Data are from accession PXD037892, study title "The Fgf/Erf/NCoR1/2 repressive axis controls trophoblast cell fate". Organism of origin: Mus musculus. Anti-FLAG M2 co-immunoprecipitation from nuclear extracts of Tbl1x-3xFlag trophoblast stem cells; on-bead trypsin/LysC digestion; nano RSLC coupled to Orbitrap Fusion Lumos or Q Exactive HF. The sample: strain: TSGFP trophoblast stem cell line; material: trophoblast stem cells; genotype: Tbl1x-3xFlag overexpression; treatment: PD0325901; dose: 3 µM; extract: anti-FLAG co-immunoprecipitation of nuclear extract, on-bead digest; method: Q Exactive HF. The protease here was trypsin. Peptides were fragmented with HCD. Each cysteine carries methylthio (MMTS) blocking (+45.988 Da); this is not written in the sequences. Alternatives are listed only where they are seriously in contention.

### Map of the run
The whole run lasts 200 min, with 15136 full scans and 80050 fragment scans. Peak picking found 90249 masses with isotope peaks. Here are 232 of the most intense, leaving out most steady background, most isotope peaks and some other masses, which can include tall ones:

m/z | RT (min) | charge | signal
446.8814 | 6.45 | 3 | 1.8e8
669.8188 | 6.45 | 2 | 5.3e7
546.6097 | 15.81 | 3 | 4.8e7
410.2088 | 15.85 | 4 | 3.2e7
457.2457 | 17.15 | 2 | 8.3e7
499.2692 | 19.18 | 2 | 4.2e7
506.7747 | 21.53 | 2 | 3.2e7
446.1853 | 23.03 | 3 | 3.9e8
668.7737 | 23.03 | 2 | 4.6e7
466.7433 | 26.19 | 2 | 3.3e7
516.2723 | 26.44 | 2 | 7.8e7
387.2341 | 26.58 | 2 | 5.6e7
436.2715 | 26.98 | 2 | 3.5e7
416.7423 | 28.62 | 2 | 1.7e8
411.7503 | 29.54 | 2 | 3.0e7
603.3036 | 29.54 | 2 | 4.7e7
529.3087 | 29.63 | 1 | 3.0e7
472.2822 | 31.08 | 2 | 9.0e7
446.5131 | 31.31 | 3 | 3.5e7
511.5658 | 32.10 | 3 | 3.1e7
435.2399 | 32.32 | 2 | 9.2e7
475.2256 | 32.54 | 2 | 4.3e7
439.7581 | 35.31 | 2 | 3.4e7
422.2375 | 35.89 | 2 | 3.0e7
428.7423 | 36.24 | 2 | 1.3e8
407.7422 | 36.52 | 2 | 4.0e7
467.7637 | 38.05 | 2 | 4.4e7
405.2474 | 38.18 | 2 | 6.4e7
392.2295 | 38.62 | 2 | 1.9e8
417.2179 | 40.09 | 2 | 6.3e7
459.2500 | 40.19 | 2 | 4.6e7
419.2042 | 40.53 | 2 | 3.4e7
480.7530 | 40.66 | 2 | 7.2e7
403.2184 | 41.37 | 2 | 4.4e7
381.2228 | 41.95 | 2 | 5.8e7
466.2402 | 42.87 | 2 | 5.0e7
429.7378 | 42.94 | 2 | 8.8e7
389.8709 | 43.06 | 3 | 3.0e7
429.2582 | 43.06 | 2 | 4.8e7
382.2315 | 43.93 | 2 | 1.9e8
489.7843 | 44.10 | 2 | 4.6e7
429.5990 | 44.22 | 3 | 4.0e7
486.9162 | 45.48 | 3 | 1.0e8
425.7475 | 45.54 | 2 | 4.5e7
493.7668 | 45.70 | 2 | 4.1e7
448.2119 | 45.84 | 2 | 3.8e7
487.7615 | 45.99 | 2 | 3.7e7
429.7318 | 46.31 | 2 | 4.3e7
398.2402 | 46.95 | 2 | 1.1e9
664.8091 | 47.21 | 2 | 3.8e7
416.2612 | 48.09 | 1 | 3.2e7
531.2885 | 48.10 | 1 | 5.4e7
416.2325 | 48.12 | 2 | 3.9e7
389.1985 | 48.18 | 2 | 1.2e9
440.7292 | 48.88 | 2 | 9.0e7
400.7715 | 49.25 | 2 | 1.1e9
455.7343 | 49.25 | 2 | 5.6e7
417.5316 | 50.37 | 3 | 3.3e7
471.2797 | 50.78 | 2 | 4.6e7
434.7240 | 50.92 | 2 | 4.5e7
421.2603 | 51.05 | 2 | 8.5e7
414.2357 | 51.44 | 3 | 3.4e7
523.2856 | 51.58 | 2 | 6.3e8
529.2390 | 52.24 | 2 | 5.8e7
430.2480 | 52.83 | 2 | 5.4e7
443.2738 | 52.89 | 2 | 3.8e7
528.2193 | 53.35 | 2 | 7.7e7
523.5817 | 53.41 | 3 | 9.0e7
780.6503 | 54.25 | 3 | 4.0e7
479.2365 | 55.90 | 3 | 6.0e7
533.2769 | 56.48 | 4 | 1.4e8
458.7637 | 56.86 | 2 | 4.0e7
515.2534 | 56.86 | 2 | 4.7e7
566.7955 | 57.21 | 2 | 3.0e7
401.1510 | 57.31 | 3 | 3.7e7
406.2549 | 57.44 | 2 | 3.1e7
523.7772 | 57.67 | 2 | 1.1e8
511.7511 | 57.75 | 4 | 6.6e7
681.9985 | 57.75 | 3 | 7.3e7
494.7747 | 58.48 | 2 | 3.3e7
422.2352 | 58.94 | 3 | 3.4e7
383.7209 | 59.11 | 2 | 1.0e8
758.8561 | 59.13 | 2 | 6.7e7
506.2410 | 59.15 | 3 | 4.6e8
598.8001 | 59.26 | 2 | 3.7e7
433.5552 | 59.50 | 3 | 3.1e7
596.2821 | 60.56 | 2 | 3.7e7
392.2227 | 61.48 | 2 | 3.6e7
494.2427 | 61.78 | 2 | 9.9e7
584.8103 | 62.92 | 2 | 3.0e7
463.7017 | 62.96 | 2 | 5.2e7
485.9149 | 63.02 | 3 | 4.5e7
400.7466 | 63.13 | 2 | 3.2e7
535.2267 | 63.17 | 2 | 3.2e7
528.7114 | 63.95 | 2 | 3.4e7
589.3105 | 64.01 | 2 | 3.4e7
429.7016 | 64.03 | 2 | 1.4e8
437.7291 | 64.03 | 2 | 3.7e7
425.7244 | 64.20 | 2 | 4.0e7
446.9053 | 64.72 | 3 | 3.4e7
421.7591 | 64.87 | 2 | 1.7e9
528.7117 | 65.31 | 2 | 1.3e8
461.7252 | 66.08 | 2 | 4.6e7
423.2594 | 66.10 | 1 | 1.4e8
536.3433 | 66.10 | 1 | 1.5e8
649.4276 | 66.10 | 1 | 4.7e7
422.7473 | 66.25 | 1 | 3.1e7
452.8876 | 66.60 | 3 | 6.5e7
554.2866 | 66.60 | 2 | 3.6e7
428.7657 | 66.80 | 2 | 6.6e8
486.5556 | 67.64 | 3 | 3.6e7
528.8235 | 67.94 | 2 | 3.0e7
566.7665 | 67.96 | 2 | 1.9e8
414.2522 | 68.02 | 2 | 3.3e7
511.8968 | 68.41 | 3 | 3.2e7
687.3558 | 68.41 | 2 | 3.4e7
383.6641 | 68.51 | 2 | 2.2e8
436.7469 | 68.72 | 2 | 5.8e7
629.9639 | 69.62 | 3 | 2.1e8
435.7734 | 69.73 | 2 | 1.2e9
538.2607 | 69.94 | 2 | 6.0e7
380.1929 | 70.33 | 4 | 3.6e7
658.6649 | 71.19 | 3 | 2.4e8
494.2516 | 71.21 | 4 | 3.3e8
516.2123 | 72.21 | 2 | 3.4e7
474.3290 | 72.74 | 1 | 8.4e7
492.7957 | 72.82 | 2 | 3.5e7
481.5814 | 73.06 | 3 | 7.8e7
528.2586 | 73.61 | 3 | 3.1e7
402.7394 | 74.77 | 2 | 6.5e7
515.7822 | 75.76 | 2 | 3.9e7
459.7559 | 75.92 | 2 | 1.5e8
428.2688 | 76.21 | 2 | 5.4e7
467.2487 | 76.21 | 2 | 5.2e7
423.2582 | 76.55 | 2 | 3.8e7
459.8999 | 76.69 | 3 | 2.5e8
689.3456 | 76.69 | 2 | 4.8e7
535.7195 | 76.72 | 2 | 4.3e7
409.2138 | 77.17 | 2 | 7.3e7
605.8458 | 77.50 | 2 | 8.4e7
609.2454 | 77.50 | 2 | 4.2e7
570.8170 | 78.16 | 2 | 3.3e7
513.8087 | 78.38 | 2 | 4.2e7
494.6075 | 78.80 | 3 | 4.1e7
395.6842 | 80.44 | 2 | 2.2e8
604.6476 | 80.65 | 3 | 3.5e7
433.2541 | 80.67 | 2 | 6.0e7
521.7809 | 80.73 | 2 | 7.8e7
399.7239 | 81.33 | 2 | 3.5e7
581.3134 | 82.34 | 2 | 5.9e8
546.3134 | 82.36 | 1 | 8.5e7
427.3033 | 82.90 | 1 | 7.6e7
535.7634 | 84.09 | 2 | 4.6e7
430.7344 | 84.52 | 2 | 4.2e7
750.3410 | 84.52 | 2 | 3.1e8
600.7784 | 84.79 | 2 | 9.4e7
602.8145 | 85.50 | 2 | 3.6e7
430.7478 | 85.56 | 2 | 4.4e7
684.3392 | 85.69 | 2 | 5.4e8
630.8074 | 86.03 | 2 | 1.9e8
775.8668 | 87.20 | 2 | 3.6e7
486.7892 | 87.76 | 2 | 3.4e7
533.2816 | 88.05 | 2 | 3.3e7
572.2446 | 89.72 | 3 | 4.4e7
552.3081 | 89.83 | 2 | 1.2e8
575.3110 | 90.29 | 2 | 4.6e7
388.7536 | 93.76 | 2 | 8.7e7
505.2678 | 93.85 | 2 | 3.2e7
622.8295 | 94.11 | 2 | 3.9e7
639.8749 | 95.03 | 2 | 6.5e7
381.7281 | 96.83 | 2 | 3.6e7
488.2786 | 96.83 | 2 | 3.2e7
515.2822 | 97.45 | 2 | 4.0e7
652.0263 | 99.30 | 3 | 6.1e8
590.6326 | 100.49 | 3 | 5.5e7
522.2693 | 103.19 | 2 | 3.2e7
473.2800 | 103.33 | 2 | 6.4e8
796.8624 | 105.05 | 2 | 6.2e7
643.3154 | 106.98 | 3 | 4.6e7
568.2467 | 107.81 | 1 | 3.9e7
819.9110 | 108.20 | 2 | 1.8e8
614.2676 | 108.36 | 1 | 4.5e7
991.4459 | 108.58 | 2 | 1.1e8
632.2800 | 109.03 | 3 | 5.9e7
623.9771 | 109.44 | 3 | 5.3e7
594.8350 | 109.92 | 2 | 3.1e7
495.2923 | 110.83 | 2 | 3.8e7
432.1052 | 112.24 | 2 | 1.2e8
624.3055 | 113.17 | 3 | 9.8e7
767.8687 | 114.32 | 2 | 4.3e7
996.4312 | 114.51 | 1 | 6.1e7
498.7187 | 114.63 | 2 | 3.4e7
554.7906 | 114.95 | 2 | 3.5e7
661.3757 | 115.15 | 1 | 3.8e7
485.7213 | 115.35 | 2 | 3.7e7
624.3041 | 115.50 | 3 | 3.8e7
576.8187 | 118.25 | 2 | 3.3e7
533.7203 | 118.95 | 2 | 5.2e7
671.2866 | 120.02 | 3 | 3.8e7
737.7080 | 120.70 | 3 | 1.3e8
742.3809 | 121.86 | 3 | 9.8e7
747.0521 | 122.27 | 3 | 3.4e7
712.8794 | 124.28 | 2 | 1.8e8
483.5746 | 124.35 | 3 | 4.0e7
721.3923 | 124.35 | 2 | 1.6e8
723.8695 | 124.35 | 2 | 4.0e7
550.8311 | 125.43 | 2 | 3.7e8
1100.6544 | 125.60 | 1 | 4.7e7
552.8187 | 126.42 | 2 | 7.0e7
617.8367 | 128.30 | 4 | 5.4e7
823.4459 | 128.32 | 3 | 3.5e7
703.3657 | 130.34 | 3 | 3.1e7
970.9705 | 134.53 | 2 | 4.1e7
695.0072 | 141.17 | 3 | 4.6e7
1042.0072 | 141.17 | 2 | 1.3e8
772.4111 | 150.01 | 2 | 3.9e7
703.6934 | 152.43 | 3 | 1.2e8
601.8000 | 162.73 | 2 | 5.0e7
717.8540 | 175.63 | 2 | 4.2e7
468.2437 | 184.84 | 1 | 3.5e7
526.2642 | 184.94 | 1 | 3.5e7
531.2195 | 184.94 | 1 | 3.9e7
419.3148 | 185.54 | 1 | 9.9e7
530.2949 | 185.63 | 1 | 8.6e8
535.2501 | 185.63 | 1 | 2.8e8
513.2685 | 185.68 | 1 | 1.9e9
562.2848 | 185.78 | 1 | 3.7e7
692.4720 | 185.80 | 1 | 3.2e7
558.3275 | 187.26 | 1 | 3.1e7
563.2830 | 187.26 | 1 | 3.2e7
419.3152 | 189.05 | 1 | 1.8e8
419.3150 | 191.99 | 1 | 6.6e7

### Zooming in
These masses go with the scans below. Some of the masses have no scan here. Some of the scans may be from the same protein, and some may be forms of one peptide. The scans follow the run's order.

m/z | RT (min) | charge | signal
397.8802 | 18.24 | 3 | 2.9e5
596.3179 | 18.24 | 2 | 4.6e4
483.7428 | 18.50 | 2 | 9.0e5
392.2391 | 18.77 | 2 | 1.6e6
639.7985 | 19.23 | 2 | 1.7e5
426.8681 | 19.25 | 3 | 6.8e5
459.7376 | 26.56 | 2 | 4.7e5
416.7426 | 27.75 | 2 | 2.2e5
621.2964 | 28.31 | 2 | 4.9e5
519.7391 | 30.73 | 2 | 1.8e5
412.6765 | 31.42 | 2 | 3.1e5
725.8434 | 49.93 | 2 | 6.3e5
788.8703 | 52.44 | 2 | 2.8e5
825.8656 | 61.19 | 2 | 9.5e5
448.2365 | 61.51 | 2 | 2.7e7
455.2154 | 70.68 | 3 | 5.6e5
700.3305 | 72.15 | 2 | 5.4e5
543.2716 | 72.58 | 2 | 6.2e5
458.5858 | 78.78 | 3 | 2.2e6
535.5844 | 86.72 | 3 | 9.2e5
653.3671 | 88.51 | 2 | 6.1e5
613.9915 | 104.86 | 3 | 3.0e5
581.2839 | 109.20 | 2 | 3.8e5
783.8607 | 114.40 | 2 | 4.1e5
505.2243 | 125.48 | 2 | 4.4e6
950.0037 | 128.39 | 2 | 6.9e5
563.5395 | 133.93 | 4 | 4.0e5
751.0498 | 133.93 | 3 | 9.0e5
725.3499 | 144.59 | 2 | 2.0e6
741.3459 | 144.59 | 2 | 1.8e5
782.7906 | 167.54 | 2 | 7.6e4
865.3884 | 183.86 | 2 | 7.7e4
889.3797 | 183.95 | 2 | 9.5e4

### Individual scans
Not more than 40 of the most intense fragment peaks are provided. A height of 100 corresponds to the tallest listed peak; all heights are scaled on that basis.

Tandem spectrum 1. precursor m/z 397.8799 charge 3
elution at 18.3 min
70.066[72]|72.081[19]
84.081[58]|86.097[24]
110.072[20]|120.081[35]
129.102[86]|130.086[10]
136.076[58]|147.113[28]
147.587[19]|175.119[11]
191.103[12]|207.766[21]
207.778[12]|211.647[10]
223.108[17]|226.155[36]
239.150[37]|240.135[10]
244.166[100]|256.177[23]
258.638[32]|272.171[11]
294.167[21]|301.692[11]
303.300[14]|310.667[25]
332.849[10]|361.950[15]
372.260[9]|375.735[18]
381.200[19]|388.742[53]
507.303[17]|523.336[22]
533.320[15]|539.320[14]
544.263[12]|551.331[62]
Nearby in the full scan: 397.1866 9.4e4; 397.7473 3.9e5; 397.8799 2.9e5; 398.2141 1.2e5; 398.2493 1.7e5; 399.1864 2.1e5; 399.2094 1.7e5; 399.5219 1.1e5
Putative peptide: RHSYFEKPK (very high)
Protein: Protein Red (Ik, Q9Z1M8)
Labelled peaks: Imm-P (70.066); Imm-K-NH3 (84.081); Imm-H (110.072); Imm-F (120.081); y1-H2O (129.102); y1-NH3 (130.086); Imm-Y (136.076); y1 (147.113); b2++ (147.587); b3++ (191.103); y2-H2O (226.155); y2 (244.166); b2 (294.167); y3 (372.260); b3 (381.200); b4 (544.263)

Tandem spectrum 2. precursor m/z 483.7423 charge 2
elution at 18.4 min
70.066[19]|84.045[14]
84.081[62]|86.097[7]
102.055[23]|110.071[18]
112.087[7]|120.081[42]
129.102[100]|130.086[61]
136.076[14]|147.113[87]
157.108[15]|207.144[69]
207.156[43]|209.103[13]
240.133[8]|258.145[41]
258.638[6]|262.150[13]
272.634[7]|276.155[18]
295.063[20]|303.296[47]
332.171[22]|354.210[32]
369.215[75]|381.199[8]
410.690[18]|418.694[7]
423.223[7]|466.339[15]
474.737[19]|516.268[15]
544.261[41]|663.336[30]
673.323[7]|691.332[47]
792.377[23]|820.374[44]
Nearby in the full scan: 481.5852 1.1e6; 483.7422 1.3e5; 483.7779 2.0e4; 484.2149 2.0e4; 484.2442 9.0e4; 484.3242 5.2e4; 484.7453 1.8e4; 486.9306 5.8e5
Compared with scan 1, the neutral mass is about 225.15 Da lighter. Shared peaks include scan 1's b3, b4 and y1.
Putative peptide: RHSYFEK (very high)
Protein: Protein Red (Ik, Q9Z1M8)
Labelled peaks: Imm-E-H2O (84.045); Imm-K-NH3 (84.081); Imm-E (102.055); Imm-H (110.071); Imm-R-NH3 (112.087); Imm-F (120.081); y1-H2O (129.102); y1-NH3 (130.086); Imm-Y (136.076); y1 (147.113); y2-H2O (258.145); b4++ (272.634); y2 (276.155); b3 (381.199); b6++ (410.690); y3 (423.223); parent-H2O++ (474.737); a4 (516.268); b4 (544.261); a5 (663.336); y5 (673.323); b5 (691.332); a6 (792.377); b6 (820.374)

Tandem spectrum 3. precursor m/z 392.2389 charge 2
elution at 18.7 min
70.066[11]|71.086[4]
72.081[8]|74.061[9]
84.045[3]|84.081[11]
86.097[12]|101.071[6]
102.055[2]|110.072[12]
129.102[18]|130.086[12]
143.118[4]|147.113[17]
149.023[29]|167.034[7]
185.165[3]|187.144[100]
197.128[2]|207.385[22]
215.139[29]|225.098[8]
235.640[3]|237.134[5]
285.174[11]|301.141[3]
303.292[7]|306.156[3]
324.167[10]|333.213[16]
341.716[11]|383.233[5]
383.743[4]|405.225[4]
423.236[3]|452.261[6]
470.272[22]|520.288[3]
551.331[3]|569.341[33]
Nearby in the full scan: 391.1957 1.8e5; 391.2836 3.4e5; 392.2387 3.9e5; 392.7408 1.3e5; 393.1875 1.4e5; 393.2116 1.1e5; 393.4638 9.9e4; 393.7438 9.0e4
Putative peptide: ITVHSVK (low); or LTVHSVK (low)
Mass alone cannot separate the I and L versions.
Protein: Zinc finger protein 827 (Znf827, Q505G8)
Labelled peaks under the best match: Imm-V (72.081); Imm-T (74.061); Imm-K-NH3 (84.081); Imm-L/I (86.097); Imm-H (110.072); y1-H2O (129.102); y1-NH3 (130.086); y1 (147.113); a2 (187.144); b2-H2O (197.128); b2 (215.139); int(HS) (225.098); y4++ (235.640); int(VH) (237.134); y5++ (285.174); int(VHS-H2O) (306.156); int(VHS) (324.167); y3 (333.213); parent-H2O++ (383.233); int(VHSV) (423.236); y4-H2O (452.261); y4 (470.272); b5-H2O (520.288); y5-H2O (551.331); y5 (569.341)

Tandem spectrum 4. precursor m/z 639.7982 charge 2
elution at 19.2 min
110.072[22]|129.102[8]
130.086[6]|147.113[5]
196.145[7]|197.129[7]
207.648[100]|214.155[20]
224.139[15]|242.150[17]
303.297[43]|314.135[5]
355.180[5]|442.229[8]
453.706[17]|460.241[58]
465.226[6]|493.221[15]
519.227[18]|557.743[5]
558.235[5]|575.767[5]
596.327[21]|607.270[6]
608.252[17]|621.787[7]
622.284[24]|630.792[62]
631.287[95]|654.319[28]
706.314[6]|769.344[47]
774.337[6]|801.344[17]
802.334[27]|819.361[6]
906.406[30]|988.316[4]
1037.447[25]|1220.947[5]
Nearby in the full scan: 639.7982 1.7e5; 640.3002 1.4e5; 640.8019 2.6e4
Putative peptide: QLMHN[+0.9840]GHPSEK (very high)
Protein: Spectrin beta chain, non-erythrocytic 1 (Sptbn1, Q62261)
Labelled peaks: Imm-H (110.072); y1-H2O (129.102); y1-NH3 (130.086); y1 (147.113); a2 (214.155); b2-H2O (224.139); b2 (242.150); int(PSE) (314.135); b3-H2O (355.180); y4-H2O (442.229); y8++ (453.706); y4 (460.241); b4-NH3 (493.221); y9++ (519.227); b10-H2O++ (557.743); b10-NH3++ (558.235); y10++ (575.767); b5-H2O (607.270); b5-NH3 (608.252); parent-H2O++ (630.792); parent-NH3++ (631.287); y6 (654.319); y7 (769.344); b7-H2O (801.344); b7-NH3 (802.334); b7 (819.361); y8 (906.406); y9 (1037.447)

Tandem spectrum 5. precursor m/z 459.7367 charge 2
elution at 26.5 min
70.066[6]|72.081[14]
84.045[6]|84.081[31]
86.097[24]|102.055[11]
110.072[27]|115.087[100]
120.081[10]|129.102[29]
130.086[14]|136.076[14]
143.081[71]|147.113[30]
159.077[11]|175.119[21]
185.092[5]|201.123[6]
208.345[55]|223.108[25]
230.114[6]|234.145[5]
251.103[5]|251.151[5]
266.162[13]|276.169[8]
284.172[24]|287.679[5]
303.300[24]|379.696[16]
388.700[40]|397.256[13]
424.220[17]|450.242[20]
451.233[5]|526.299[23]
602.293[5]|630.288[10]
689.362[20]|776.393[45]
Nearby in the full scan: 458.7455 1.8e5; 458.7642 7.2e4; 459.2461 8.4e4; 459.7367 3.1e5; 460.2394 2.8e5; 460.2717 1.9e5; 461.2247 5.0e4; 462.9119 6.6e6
Putative peptide: AASYELHK (very high)
Protein: Spectrin beta chain, non-erythrocytic 1 (Sptbn1, Q62261)
Labelled peaks: Imm-E-H2O (84.045); Imm-K-NH3 (84.081); Imm-L/I (86.097); Imm-E (102.055); Imm-H (110.072); a2 (115.087); y1-H2O (129.102); y1-NH3 (130.086); Imm-Y (136.076); b2 (143.081); y1 (147.113); int(AS) (159.077); int(SY-CO) (223.108); b3 (230.114); int(SY) (251.103); int(LH) (251.151); y2-H2O (266.162); y2 (284.172); y6-H2O++ (379.696); y6++ (388.700); y3 (397.256); y7++ (424.220); y4 (526.299); y5 (689.362); y6 (776.393)

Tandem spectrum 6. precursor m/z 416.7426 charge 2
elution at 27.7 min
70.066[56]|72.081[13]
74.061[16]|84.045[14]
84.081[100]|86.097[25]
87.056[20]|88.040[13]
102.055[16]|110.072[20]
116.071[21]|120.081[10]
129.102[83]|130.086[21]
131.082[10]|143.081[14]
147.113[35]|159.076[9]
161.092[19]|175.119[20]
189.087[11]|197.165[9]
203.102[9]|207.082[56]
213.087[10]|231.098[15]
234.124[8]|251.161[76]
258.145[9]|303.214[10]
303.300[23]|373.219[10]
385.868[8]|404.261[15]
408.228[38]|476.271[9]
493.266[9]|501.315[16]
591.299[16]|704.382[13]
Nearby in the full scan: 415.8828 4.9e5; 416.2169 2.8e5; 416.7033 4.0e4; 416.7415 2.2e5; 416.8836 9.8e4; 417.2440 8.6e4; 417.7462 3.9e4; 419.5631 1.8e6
Putative peptide: KLDLSEK (very high)
Protein: RecQ-mediated genome instability protein 1 (Rmi1, Q9D4G9)
Labelled peaks: Imm-E-H2O (84.045); Imm-K-NH3 (84.081); Imm-L/I (86.097); Imm-D (88.040); Imm-E (102.055); y1-H2O (129.102); y1-NH3 (130.086); y1 (147.113); y2-H2O (258.145); parent-NH3++ (408.228); y4 (476.271); y5 (591.299); y6 (704.382)

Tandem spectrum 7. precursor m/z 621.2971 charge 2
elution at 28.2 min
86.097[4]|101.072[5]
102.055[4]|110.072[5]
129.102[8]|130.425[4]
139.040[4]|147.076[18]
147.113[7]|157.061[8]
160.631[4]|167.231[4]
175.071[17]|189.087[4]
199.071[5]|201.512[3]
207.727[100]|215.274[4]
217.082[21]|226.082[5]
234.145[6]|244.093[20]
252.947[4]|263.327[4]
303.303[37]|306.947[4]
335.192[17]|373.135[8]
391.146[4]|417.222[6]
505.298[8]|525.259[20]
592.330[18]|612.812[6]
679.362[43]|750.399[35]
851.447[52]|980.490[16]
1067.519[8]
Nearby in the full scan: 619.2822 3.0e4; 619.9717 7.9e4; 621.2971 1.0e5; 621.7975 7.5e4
Putative peptide: SSSETASSGLTSK (very high)
Protein: CDKN2A-interacting protein (Cdkn2aip, Q8BI72)
Labelled peaks: Imm-L/I (86.097); Imm-E (102.055); y1-H2O (129.102); a2 (147.076); y1 (147.113); b2-H2O (157.061); b2 (175.071); int(TS) (189.087); int(SE-H2O) (199.071); int(SE) (217.082); y2 (234.145); b3-H2O (244.093); y3 (335.192); b4-H2O (373.135); b4 (391.146); y9-H2O++ (417.222); y5 (505.298); y11-H2O++ (525.259); y6 (592.330); y7 (679.362); y8 (750.399); y9 (851.447); y10 (980.490); y11 (1067.519)

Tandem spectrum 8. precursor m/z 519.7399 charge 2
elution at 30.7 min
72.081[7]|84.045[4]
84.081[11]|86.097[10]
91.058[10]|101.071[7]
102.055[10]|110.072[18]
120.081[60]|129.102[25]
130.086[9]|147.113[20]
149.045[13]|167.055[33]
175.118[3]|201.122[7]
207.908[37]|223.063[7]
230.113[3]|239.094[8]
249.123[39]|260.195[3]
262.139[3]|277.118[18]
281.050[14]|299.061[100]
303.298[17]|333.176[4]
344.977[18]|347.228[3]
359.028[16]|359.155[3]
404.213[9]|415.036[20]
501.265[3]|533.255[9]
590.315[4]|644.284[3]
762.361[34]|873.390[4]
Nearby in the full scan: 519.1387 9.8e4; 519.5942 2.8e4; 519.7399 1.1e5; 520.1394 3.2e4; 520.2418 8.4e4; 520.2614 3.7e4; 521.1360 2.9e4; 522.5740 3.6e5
Putative peptide: unknown

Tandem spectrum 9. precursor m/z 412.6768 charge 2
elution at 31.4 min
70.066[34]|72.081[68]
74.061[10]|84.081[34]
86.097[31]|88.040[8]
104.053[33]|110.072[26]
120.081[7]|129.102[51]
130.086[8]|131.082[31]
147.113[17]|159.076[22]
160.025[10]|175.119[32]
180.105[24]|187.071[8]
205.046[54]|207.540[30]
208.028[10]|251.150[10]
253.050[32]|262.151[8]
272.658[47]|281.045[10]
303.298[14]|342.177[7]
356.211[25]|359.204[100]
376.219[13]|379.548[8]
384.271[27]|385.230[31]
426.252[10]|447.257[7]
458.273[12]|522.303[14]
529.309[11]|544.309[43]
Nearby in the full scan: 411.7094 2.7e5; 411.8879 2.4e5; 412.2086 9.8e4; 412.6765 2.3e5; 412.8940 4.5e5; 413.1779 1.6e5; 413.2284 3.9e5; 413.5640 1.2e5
Putative peptide: MCPATQK (high)
Protein: Pinin (Pnn, O35691)
Labelled peaks: Imm-P (70.066); Imm-T (74.061); Imm-K-NH3 (84.081); Imm-M (104.053); y1-H2O (129.102); y1-NH3 (130.086); y1 (147.113); a2 (253.050); y5++ (272.658); b2 (281.045); y3 (376.219); y4 (447.257); y5 (544.309)
Likely co-fragmented peptide: KPAPGAADAVPSR (3+), giving y1 (175.119); y2 (262.151); y3 (359.204); y4 (458.273); b6 (522.303); y5 (529.309)

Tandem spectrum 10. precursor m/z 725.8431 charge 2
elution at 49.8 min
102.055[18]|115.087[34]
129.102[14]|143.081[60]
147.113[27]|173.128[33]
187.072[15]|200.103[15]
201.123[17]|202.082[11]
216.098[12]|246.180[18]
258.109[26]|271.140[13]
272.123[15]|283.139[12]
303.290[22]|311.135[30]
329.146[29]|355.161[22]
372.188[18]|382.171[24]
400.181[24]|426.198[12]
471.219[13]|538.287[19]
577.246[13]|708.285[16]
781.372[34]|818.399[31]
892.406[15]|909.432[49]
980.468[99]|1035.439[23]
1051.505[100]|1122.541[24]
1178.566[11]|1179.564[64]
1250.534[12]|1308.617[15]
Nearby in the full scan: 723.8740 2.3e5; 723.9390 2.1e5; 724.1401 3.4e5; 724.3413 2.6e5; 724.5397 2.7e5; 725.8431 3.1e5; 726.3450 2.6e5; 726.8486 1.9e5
Putative peptide: AAEGAAAQNEYEVK (very high)
Protein: ATP-dependent RNA helicase DDX24 (Ddx24, Q9ESV0)
Labelled peaks: Imm-E (102.055); a2 (115.087); y1-H2O (129.102); b2 (143.081); y1 (147.113); int(EG) (187.072); int(AQ) (200.103); y2 (246.180); int(AEG) (258.109); int(AAQ) (271.140); b3 (272.123); b4-H2O (311.135); b4 (329.146); a5 (372.188); b5-H2O (382.171); b5 (400.181); b6 (471.219); y4 (538.287); y6 (781.372); y7-NH3 (892.406); y7 (909.432); y8 (980.468); y9 (1051.505); y10 (1122.541); y11 (1179.564); y12 (1308.617)

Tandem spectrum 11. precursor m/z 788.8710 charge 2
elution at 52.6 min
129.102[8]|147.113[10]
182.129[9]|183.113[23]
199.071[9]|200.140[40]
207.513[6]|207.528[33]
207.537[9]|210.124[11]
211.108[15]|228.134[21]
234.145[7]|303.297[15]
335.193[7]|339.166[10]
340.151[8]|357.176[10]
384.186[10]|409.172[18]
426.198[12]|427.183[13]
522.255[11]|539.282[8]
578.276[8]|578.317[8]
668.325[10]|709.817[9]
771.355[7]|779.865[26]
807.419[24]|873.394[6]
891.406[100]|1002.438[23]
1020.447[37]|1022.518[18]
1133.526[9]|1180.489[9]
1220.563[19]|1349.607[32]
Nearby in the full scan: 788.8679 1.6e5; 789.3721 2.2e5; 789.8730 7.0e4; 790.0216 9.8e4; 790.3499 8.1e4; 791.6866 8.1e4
Putative peptide: QVESIEPSENETSK (very high)
Protein: Pinin (Pnn, O35691)
Labelled peaks: y1-H2O (129.102); y1 (147.113); a2 (200.140); b2-H2O (210.124); b2-NH3 (211.108); b2 (228.134); y2 (234.145); y3 (335.193); b3-H2O (339.166); b3-NH3 (340.151); b3 (357.176); b4-H2O (426.198); b4-NH3 (427.183); b5-H2O (539.282); y5 (578.276); b6-H2O (668.325); parent-H2O++ (779.865); y8-H2O (873.394); y8 (891.406); y9-H2O (1002.438); y9 (1020.447); y10 (1133.526); y11 (1220.563); y12 (1349.607)

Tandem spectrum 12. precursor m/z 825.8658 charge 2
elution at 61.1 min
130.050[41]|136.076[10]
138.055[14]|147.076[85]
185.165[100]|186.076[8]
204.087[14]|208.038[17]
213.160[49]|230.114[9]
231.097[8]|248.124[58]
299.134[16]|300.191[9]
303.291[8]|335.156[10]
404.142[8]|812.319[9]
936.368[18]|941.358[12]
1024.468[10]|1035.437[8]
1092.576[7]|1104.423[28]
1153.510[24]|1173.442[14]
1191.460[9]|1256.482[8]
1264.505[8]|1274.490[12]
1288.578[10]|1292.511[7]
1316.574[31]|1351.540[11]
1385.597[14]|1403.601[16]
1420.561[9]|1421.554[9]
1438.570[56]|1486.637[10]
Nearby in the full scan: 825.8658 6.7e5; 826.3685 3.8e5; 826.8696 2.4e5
Putative peptide: IVSSNDVGHDEYSTQ (very high)
Protein: Spectrin beta chain, non-erythrocytic 1 (Sptbn1, Q62261)
Labelled peaks: y1-NH3 (130.050); Imm-Y (136.076); y1 (147.076); a2 (185.165); b2 (213.160); y2-H2O (230.114); y2-NH3 (231.097); y2 (248.124); b3 (300.191); y3 (335.156); int(SSND) (404.142); y8 (936.368); b10 (1024.468); y9 (1035.437); b11 (1153.510); y11 (1264.505); a12 (1288.578); b12 (1316.574); y12 (1351.540); b13-H2O (1385.597); b13 (1403.601); y13-H2O (1420.561); y13-NH3 (1421.554); y13 (1438.570); b14-H2O (1486.637)

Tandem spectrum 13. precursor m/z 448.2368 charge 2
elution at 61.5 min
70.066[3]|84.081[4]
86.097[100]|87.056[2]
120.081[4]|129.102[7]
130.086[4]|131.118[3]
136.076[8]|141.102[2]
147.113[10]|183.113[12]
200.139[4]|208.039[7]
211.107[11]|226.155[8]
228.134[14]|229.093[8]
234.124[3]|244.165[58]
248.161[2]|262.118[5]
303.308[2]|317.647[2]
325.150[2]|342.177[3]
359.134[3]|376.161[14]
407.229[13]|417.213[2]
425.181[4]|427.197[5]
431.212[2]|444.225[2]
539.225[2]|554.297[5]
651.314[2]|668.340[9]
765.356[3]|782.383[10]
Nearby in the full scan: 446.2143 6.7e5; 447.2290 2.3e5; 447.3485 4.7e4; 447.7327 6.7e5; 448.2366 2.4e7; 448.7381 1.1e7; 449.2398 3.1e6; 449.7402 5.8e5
Putative peptide: NGGLYFPK (low)
Protein: Glycine amidinotransferase, mitochondrial (Gatm, Q9D964), if the peptide is right
Labelled peaks: Imm-P (70.066); Imm-K-NH3 (84.081); Imm-L/I (86.097); a1 (87.056); Imm-F (120.081); y1-H2O (129.102); y1-NH3 (130.086); Imm-Y (136.076); y1 (147.113); y2-H2O (226.155); int(GGL) (228.134); b3 (229.093); y2 (244.165); b4-NH3 (325.150); b4 (342.177); y4 (554.297)

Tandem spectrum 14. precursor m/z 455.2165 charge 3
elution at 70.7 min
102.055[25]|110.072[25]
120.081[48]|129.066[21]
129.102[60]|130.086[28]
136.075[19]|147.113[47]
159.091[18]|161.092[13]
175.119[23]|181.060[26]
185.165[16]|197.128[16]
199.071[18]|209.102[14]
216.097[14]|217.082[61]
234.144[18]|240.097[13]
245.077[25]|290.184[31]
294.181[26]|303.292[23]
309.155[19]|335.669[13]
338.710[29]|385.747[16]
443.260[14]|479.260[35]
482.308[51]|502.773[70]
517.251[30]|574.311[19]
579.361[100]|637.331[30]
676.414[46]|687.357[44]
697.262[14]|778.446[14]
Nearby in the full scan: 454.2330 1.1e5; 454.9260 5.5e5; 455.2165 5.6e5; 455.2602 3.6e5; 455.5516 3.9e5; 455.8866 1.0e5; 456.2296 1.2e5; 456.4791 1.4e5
Putative peptide: DEDPENKIEFK (very high)
Protein: Protein Red (Ik, Q9Z1M8)
Labelled peaks: Imm-E (102.055); Imm-F (120.081); y1-H2O (129.102); y1-NH3 (130.086); y1 (147.113); a2 (217.082); b2 (245.077); y2 (294.181); y8++ (502.773); y6 (778.446)

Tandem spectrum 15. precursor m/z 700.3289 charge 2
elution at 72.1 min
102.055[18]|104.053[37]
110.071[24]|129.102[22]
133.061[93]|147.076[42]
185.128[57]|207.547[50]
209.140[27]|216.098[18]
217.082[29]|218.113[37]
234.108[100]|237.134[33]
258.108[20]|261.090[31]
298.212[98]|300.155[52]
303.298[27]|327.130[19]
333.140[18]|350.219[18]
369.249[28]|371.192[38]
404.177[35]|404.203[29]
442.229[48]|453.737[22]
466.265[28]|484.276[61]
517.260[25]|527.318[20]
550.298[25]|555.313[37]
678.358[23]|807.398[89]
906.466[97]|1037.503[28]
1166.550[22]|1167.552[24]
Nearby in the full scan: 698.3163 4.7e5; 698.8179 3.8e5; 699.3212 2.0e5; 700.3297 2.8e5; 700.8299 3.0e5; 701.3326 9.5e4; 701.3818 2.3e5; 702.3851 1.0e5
Putative peptide: HVIAEQEVMETN (very high)
Protein: Pinin (Pnn, O35691)
Labelled peaks: Imm-E (102.055); Imm-M (104.053); Imm-H (110.071); y1 (133.061); int(IA) (185.128); a2 (209.140); y2-H2O (216.098); y2-NH3 (217.082); y2 (234.108); b2 (237.134); int(EQ) (258.108); int(ME) (261.090); b3 (350.219); b7++ (404.203); int(IAEQ) (442.229); b8++ (453.737); b5 (550.298); b6 (678.358); b7 (807.398); b8 (906.466); b9 (1037.503); b10 (1166.550); b10 iso1 (1167.552)

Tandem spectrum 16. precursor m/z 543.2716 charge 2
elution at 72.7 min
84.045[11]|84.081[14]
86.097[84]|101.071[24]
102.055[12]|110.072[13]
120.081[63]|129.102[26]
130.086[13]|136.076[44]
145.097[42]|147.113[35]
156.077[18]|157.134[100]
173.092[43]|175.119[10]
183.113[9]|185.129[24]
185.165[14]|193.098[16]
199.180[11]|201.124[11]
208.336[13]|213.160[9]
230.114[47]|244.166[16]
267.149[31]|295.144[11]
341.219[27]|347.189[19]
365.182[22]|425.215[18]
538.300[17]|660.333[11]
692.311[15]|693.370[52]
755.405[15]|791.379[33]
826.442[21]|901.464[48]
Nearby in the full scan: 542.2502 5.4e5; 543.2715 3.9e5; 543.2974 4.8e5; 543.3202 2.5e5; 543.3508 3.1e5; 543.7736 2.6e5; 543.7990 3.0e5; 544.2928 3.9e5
Putative peptide: TAGYPNVNIH (low)
Protein: Spectrin beta chain, non-erythrocytic 1 (Sptbn1, Q62261), if the peptide is right
Labelled peaks: Imm-L/I (86.097); Imm-H (110.072); Imm-Y (136.076); a2 (145.097); y1 (156.077); b2 (173.092); b3 (230.114); y6++ (347.189); int(PNVN) (425.215); int(PNVNI) (538.300); y6 (693.370)

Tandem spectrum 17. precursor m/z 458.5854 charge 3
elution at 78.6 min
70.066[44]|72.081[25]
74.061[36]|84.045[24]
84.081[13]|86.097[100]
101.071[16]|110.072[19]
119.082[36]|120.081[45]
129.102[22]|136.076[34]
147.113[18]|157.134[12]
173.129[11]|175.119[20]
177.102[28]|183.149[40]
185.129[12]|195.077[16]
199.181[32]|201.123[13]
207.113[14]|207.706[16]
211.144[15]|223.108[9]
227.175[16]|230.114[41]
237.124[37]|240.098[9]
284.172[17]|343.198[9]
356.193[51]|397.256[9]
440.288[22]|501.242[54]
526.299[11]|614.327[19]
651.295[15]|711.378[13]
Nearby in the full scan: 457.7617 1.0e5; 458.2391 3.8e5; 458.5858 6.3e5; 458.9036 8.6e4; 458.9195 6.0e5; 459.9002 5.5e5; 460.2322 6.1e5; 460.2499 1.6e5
Compared with scan 5, the neutral mass is about 455.28 Da heavier. Shared peaks include that scan's y1, y2, y3 and y4.
Putative peptide: TQILAASYELHK (very high)
Protein: Spectrin beta chain, non-erythrocytic 1 (Sptbn1, Q62261)
Labelled peaks: y1++ (74.061); Imm-E-H2O (84.045); Imm-K-NH3 (84.081); Imm-L/I (86.097); Imm-Q (101.071); Imm-H (110.072); y1-H2O (129.102); Imm-Y (136.076); y1 (147.113); b2 (230.114); y2 (284.172); b3 (343.198); y3 (397.256); y4 (526.299); b11++ (614.327)

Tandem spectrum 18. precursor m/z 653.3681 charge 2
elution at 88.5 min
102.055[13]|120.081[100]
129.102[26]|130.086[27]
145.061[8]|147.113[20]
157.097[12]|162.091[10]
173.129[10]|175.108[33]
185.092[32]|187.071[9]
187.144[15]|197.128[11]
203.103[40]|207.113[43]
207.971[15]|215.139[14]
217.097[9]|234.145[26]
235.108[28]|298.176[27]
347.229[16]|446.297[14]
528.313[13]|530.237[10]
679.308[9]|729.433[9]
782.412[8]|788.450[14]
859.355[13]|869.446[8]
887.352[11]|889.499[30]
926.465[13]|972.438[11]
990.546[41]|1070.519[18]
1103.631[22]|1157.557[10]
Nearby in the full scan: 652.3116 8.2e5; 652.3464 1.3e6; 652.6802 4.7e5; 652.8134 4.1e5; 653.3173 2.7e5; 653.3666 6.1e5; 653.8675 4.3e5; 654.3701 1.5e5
Putative peptide: TTLTTNDIVISK (very high)
Protein: Protein Red (Ik, Q9Z1M8)
Labelled peaks: y1-H2O (129.102); y1-NH3 (130.086); y1 (147.113); a2 (175.108); b2-H2O (185.092); int(TL-CO) (187.144); int(TL-H2O) (197.128); b2 (203.103); int(TL) (215.139); y2 (234.145); b3-H2O (298.176); y3 (347.229); y4 (446.297); y7 (788.450); y8 (889.499); y9 (990.546); y10 (1103.631)

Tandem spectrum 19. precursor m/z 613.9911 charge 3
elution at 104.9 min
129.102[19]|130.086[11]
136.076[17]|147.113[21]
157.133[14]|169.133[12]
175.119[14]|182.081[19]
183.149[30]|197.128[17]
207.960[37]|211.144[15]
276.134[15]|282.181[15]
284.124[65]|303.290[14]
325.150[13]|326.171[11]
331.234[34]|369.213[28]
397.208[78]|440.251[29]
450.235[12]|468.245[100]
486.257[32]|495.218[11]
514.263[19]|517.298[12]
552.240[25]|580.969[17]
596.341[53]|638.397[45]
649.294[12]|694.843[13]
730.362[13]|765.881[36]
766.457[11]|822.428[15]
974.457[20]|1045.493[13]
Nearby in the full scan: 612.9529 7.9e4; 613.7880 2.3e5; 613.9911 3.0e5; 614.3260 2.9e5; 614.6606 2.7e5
Putative peptide: VPLAATDGLNSHELFQK (high)
Protein: Microtubule-actin cross-linking factor 1, isoforms 6/7 (Macf1, Q69ZZ9)
Labelled peaks: y1-H2O (129.102); y1-NH3 (130.086); y1 (147.113); a2 (169.133); b2 (197.128); y16+++ (580.969); y12++ (694.843); y13++ (730.362); y14++ (765.881); y15++ (822.428)

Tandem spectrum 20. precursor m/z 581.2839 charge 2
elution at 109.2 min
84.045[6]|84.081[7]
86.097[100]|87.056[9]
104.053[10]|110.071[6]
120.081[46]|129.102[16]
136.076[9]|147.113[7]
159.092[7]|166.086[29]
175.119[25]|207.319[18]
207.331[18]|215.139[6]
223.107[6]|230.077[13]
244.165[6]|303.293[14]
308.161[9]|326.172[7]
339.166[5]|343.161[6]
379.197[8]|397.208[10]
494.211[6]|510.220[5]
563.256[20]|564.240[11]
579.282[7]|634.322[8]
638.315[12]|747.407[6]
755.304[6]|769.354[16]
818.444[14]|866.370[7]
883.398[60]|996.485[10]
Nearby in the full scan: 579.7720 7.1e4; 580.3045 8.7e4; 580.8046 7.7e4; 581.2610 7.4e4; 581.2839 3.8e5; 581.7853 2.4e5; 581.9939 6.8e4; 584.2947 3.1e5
Putative peptide: KPPEADMNIF (moderate)
Protein: Protein Red (Ik, Q9Z1M8), if the peptide is right
Labelled peaks: Imm-E-H2O (84.045); Imm-K-NH3 (84.081); Imm-L/I (86.097); Imm-N (87.056); Imm-M (104.053); Imm-F (120.081); y1 (166.086); int(PPEAD) (510.220); b6 (638.315); b7 (769.354); b8-NH3 (866.370); b8 (883.398); b9 (996.485)

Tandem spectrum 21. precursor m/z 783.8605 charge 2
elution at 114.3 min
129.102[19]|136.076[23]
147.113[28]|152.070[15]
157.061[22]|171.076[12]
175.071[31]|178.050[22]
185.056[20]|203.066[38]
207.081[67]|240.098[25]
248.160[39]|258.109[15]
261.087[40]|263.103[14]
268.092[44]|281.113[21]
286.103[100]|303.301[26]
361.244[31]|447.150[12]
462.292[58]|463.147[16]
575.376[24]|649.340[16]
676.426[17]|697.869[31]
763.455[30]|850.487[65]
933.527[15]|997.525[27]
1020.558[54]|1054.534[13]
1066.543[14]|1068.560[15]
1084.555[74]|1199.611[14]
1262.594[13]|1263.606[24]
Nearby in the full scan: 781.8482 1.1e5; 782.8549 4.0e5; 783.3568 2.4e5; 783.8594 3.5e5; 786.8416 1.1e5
Putative peptide: unassigned

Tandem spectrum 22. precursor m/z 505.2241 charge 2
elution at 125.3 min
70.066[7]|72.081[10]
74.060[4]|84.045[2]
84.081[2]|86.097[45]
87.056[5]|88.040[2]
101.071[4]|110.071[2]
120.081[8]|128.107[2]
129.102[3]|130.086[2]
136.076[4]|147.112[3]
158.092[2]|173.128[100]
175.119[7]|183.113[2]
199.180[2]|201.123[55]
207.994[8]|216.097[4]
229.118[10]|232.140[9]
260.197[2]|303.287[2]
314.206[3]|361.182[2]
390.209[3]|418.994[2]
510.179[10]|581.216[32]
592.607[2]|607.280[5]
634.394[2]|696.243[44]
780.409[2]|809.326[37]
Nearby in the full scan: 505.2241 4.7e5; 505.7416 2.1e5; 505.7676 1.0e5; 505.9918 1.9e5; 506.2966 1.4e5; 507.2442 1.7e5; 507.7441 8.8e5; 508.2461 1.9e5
Putative peptide: SLLDACEGR (very high)
Protein: Spectrin beta chain, non-erythrocytic 1 (Sptbn1, Q62261)
Labelled peaks: Imm-E-H2O (84.045); Imm-L/I (86.097); Imm-D (88.040); y1-NH3 (158.092); a2 (173.128); y1 (175.119); b2-H2O (183.113); b2 (201.123); int(LD) (229.118); y2 (232.140); b3 (314.206); y3 (361.182); y4 (510.179); y5 (581.216); y6 (696.243); y7 (809.326)

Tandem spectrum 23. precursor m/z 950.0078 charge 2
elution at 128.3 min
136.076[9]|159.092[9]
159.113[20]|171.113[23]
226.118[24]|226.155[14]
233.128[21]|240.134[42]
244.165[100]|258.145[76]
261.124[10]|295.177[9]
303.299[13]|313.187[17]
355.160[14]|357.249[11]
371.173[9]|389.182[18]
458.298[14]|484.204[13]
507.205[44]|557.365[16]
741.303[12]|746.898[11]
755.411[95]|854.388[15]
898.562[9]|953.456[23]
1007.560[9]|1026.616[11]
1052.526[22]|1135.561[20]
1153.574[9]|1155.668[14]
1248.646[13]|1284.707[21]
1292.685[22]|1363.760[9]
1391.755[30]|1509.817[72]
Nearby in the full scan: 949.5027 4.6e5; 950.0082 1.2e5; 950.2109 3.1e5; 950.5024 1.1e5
Putative peptide: unassigned

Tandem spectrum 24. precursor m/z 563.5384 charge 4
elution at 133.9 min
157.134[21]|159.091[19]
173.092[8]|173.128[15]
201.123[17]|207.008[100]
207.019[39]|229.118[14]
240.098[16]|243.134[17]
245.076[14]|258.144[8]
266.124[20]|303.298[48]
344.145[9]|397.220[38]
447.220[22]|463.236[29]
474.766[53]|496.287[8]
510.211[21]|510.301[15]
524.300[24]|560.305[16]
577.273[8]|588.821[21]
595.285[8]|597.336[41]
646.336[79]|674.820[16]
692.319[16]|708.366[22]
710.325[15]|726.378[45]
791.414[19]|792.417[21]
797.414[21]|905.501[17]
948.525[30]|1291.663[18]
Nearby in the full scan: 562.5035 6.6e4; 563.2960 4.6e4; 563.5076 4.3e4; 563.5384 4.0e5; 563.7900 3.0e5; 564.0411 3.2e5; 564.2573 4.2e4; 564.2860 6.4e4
Putative peptide: KHQILEQAVEDYAETVHQL (very high)
Protein: Spectrin beta chain, non-erythrocytic 1 (Sptbn1, Q62261)
Labelled peaks: int(TV-CO) (173.128); int(TV) (201.123); int(VE) (229.118); y2-NH3 (243.134); int(ED) (245.076); int(HQ) (266.124); int(VED) (344.145); y3 (397.220); b8++ (474.766); y4 (496.287); b9++ (524.300); b10++ (588.821); y5 (597.336); b11++ (646.336); y6-H2O (708.366); y6 (726.378); y7 (797.414); b8 (948.525); b11 (1291.663)

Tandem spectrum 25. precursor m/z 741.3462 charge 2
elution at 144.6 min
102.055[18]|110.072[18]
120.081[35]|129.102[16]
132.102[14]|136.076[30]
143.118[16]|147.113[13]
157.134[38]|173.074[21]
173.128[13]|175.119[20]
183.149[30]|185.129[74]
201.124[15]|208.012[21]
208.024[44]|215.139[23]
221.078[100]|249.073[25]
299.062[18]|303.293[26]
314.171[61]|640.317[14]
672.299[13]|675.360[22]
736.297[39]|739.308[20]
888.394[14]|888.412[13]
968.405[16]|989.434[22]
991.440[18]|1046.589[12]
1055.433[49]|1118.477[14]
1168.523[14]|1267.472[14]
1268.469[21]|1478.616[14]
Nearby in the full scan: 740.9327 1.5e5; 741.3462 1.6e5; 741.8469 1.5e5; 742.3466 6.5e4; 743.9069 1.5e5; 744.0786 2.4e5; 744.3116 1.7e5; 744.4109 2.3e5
Putative peptide: LAEISDVW[+31.9898]EEMK (very low); or LAEISDVWEEM[+31.9898]K (very low)
The site of the modification is ambiguous.
Protein: Spectrin beta chain, non-erythrocytic 1 (Sptbn1, Q62261), if the peptide is right
Labelled peaks under the best match: Imm-E (102.055); y1-H2O (129.102); y1 (147.113); a2 (157.134); b2 (185.129); b3 (314.171); y5-H2O (736.297); y7 (968.405); y8 (1055.433); y9 (1168.523)

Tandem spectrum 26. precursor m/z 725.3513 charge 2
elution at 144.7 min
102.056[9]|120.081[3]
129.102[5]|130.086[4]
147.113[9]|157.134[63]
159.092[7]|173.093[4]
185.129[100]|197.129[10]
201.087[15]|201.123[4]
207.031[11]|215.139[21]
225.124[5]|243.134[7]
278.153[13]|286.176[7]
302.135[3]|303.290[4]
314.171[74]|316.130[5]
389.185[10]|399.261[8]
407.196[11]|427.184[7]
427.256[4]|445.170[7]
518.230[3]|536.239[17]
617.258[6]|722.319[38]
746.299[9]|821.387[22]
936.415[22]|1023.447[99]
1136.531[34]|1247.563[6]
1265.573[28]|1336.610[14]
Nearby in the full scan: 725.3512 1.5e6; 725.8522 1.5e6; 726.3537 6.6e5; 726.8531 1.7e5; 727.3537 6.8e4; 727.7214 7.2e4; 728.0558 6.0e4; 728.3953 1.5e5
Putative peptide: LAEISDVWEEMK (very high)
Protein: Spectrin beta chain, non-erythrocytic 1 (Sptbn1, Q62261)
Labelled peaks: Imm-E (102.056); y1-H2O (129.102); y1-NH3 (130.086); y1 (147.113); a2 (157.134); Imm-W (159.092); int(AE-CO) (173.093); b2 (185.129); int(AE) (201.087); int(IS) (201.123); int(EI-CO) (215.139); int(EI-H2O) (225.124); int(EI) (243.134); y2 (278.153); a3 (286.176); int(SDV) (302.135); b3 (314.171); int(WE) (316.130); y3-H2O (389.185); a4 (399.261); y3 (407.196); b4 (427.256); int(WEE) (445.170); y4-H2O (518.230); y4 (536.239); y5 (722.319); y6 (821.387); y7 (936.415); y8 (1023.447); y9 (1136.531); y10-H2O (1247.563); y10 (1265.573); y11 (1336.610)

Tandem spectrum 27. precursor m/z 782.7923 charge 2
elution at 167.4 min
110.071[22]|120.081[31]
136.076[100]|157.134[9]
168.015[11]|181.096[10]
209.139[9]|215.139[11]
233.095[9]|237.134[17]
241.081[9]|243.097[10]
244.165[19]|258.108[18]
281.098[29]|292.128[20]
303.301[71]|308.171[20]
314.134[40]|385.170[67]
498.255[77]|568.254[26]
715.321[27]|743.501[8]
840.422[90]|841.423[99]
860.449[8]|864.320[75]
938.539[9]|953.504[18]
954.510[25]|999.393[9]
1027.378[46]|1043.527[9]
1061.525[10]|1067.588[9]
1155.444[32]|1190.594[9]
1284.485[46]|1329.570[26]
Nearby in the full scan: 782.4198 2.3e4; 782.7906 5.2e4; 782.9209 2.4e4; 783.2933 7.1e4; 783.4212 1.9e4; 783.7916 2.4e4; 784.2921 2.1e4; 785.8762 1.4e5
Putative peptide: VAHMEFCYQELC (very high)
Protein: Spectrin beta chain, non-erythrocytic 1 (Sptbn1, Q62261)
Labelled peaks: Imm-H (110.071); Imm-F (120.081); Imm-Y (136.076); y1 (168.015); y2 (281.098); b3 (308.171); b5 (568.254); b6 (715.321); b7 (864.320); a8 (999.393); b8 (1027.378); b9 (1155.444); b10 (1284.485)

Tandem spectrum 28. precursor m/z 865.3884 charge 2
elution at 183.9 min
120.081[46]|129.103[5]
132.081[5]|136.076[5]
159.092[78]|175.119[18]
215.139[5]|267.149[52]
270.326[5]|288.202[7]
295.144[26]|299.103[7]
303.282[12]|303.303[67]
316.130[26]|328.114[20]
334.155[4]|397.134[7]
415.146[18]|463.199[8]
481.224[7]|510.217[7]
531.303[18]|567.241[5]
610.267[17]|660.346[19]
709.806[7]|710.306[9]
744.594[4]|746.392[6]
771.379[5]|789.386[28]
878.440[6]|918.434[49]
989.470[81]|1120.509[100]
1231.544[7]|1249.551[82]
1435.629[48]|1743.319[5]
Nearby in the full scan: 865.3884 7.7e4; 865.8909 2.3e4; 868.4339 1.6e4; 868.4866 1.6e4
Putative peptide: FFWEMAEEEGWIR (very high)
Protein: Spectrin beta chain, non-erythrocytic 1 (Sptbn1, Q62261)
Labelled peaks: Imm-F (120.081); Imm-W (159.092); y1 (175.119); a2 (267.149); y2 (288.202); b2 (295.144); int(WE) (316.130); int(FW) (334.155); int(FWE) (463.199); b3 (481.224); y4 (531.303); b4 (610.267); y5 (660.346); y11-NH3++ (709.806); y11-NH3++ iso1 (710.306); y6-H2O (771.379); y6 (789.386); y7 (918.434); y8 (989.470); y9 (1120.509); y10-H2O (1231.544); y10 (1249.551); y11 (1435.629)

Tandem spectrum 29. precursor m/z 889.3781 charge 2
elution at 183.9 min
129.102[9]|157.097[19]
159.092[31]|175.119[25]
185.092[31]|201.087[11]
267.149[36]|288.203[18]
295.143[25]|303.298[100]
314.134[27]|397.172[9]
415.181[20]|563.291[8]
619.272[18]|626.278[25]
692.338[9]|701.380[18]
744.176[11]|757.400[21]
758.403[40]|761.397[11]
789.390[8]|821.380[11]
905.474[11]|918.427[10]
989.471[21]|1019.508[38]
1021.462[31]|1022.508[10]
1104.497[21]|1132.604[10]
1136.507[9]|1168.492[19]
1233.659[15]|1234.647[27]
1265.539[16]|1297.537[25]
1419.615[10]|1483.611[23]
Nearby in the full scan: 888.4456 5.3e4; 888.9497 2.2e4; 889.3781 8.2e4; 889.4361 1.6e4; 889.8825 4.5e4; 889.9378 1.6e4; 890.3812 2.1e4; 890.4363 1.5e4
Compared with scan 28, this peptide measures about 47.98 Da heavier. The peaks in common include that scan's b2, y1 and y2. Shifted by that mass: that scan's y9 to 1168.492, y10 to 1297.537, y11 to 1483.611.
Putative peptide: FFWEM[+15.9949]AEEEGW[+31.9898]IR (high)
Protein: Spectrin beta chain, non-erythrocytic 1 (Sptbn1, Q62261)
Labelled peaks: Imm-W (159.092); y1 (175.119); a2 (267.149); y2 (288.203); b2 (295.143); y4 (563.291); y5 (692.338); y6 (821.380); y8 (1021.462); y9-CH4SO (1104.497); y9 (1168.492); y10 (1297.537); y11-CH4SO (1419.615); y11 (1483.611)

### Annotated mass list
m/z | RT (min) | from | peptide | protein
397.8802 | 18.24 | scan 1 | RHSYFEKPK | Ik
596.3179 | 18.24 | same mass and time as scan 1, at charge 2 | RHSYFEKPK | Ik
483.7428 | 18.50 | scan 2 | RHSYFEK | Ik
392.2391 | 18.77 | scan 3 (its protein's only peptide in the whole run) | ITVHSVK (I or L uncertain) | Znf827 (rests on one peptide)
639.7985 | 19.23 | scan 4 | QLMHN[+0.9840]GHPSEK | Sptbn1
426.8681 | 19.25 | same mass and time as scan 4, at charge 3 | QLMHN[+0.9840]GHPSEK | Sptbn1
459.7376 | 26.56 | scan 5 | AASYELHK | Sptbn1
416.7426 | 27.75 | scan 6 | KLDLSEK | Rmi1
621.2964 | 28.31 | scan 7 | SSSETASSGLTSK | Cdkn2aip
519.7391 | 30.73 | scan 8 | unassigned | -
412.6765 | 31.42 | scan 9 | MCPATQK | Pnn
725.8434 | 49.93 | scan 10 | AAEGAAAQNEYEVK | Ddx24
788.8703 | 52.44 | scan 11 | QVESIEPSENETSK | Pnn
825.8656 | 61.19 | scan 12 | IVSSNDVGHDEYSTQ | Sptbn1
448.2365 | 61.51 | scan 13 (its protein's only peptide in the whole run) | NGGLYFPK (uncertain) | Gatm, if the peptide is right (rests on one peptide)
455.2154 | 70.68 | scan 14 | DEDPENKIEFK | Ik
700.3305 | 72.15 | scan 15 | HVIAEQEVMETN | Pnn
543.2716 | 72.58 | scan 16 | TAGYPNVNIH (uncertain) | Sptbn1, if the peptide is right
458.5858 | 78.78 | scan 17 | TQILAASYELHK | Sptbn1
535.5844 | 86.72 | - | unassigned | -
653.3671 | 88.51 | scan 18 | TTLTTNDIVISK | Ik
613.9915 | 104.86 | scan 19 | VPLAATDGLNSHELFQK | Macf1
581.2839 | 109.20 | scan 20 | KPPEADMNIF (uncertain) | Ik, if the peptide is right
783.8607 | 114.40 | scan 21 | unassigned | -
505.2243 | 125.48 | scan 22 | SLLDACEGR | Sptbn1
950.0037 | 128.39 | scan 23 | unassigned | -
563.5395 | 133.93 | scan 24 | KHQILEQAVEDYAETVHQL | Sptbn1
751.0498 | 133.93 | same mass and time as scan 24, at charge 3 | KHQILEQAVEDYAETVHQL | Sptbn1
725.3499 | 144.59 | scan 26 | LAEISDVWEEMK | Sptbn1
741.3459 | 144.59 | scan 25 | LAEISDVW[+31.9898]EEMK (only a guess) | Sptbn1, if the peptide is right
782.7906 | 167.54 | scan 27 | VAHMEFCYQELC | Sptbn1
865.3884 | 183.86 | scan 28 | FFWEMAEEEGWIR | Sptbn1
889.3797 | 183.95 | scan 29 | FFWEM[+15.9949]AEEEGW[+31.9898]IR | Sptbn1

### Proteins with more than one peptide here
- Scans 1, 2, 14 and 18: 4 peptides of Protein Red (Ik, Q9Z1M8). These scans cover residues 199-209, 270-281 and 380-388 of its 557 residues. Scan 20 may belong here too.
- Scans 4, 5, 12, 17, 22, 24, 26, 27, 28 and 29: 9 peptides of Spectrin beta chain, non-erythrocytic 1 (Sptbn1, Q62261). These scans cover residues 613-624, 643-655, 766-780, 914-924, 1037-1048, 1633-1651, 1798-1809 and 1895-1903 of its 2363 residues. Scans 16 and 25 may belong here too.
- Scans 9, 11 and 15: 3 peptides of Pinin (Pnn, O35691). These scans cover residues 247-253 and 397-422 of its 725 residues.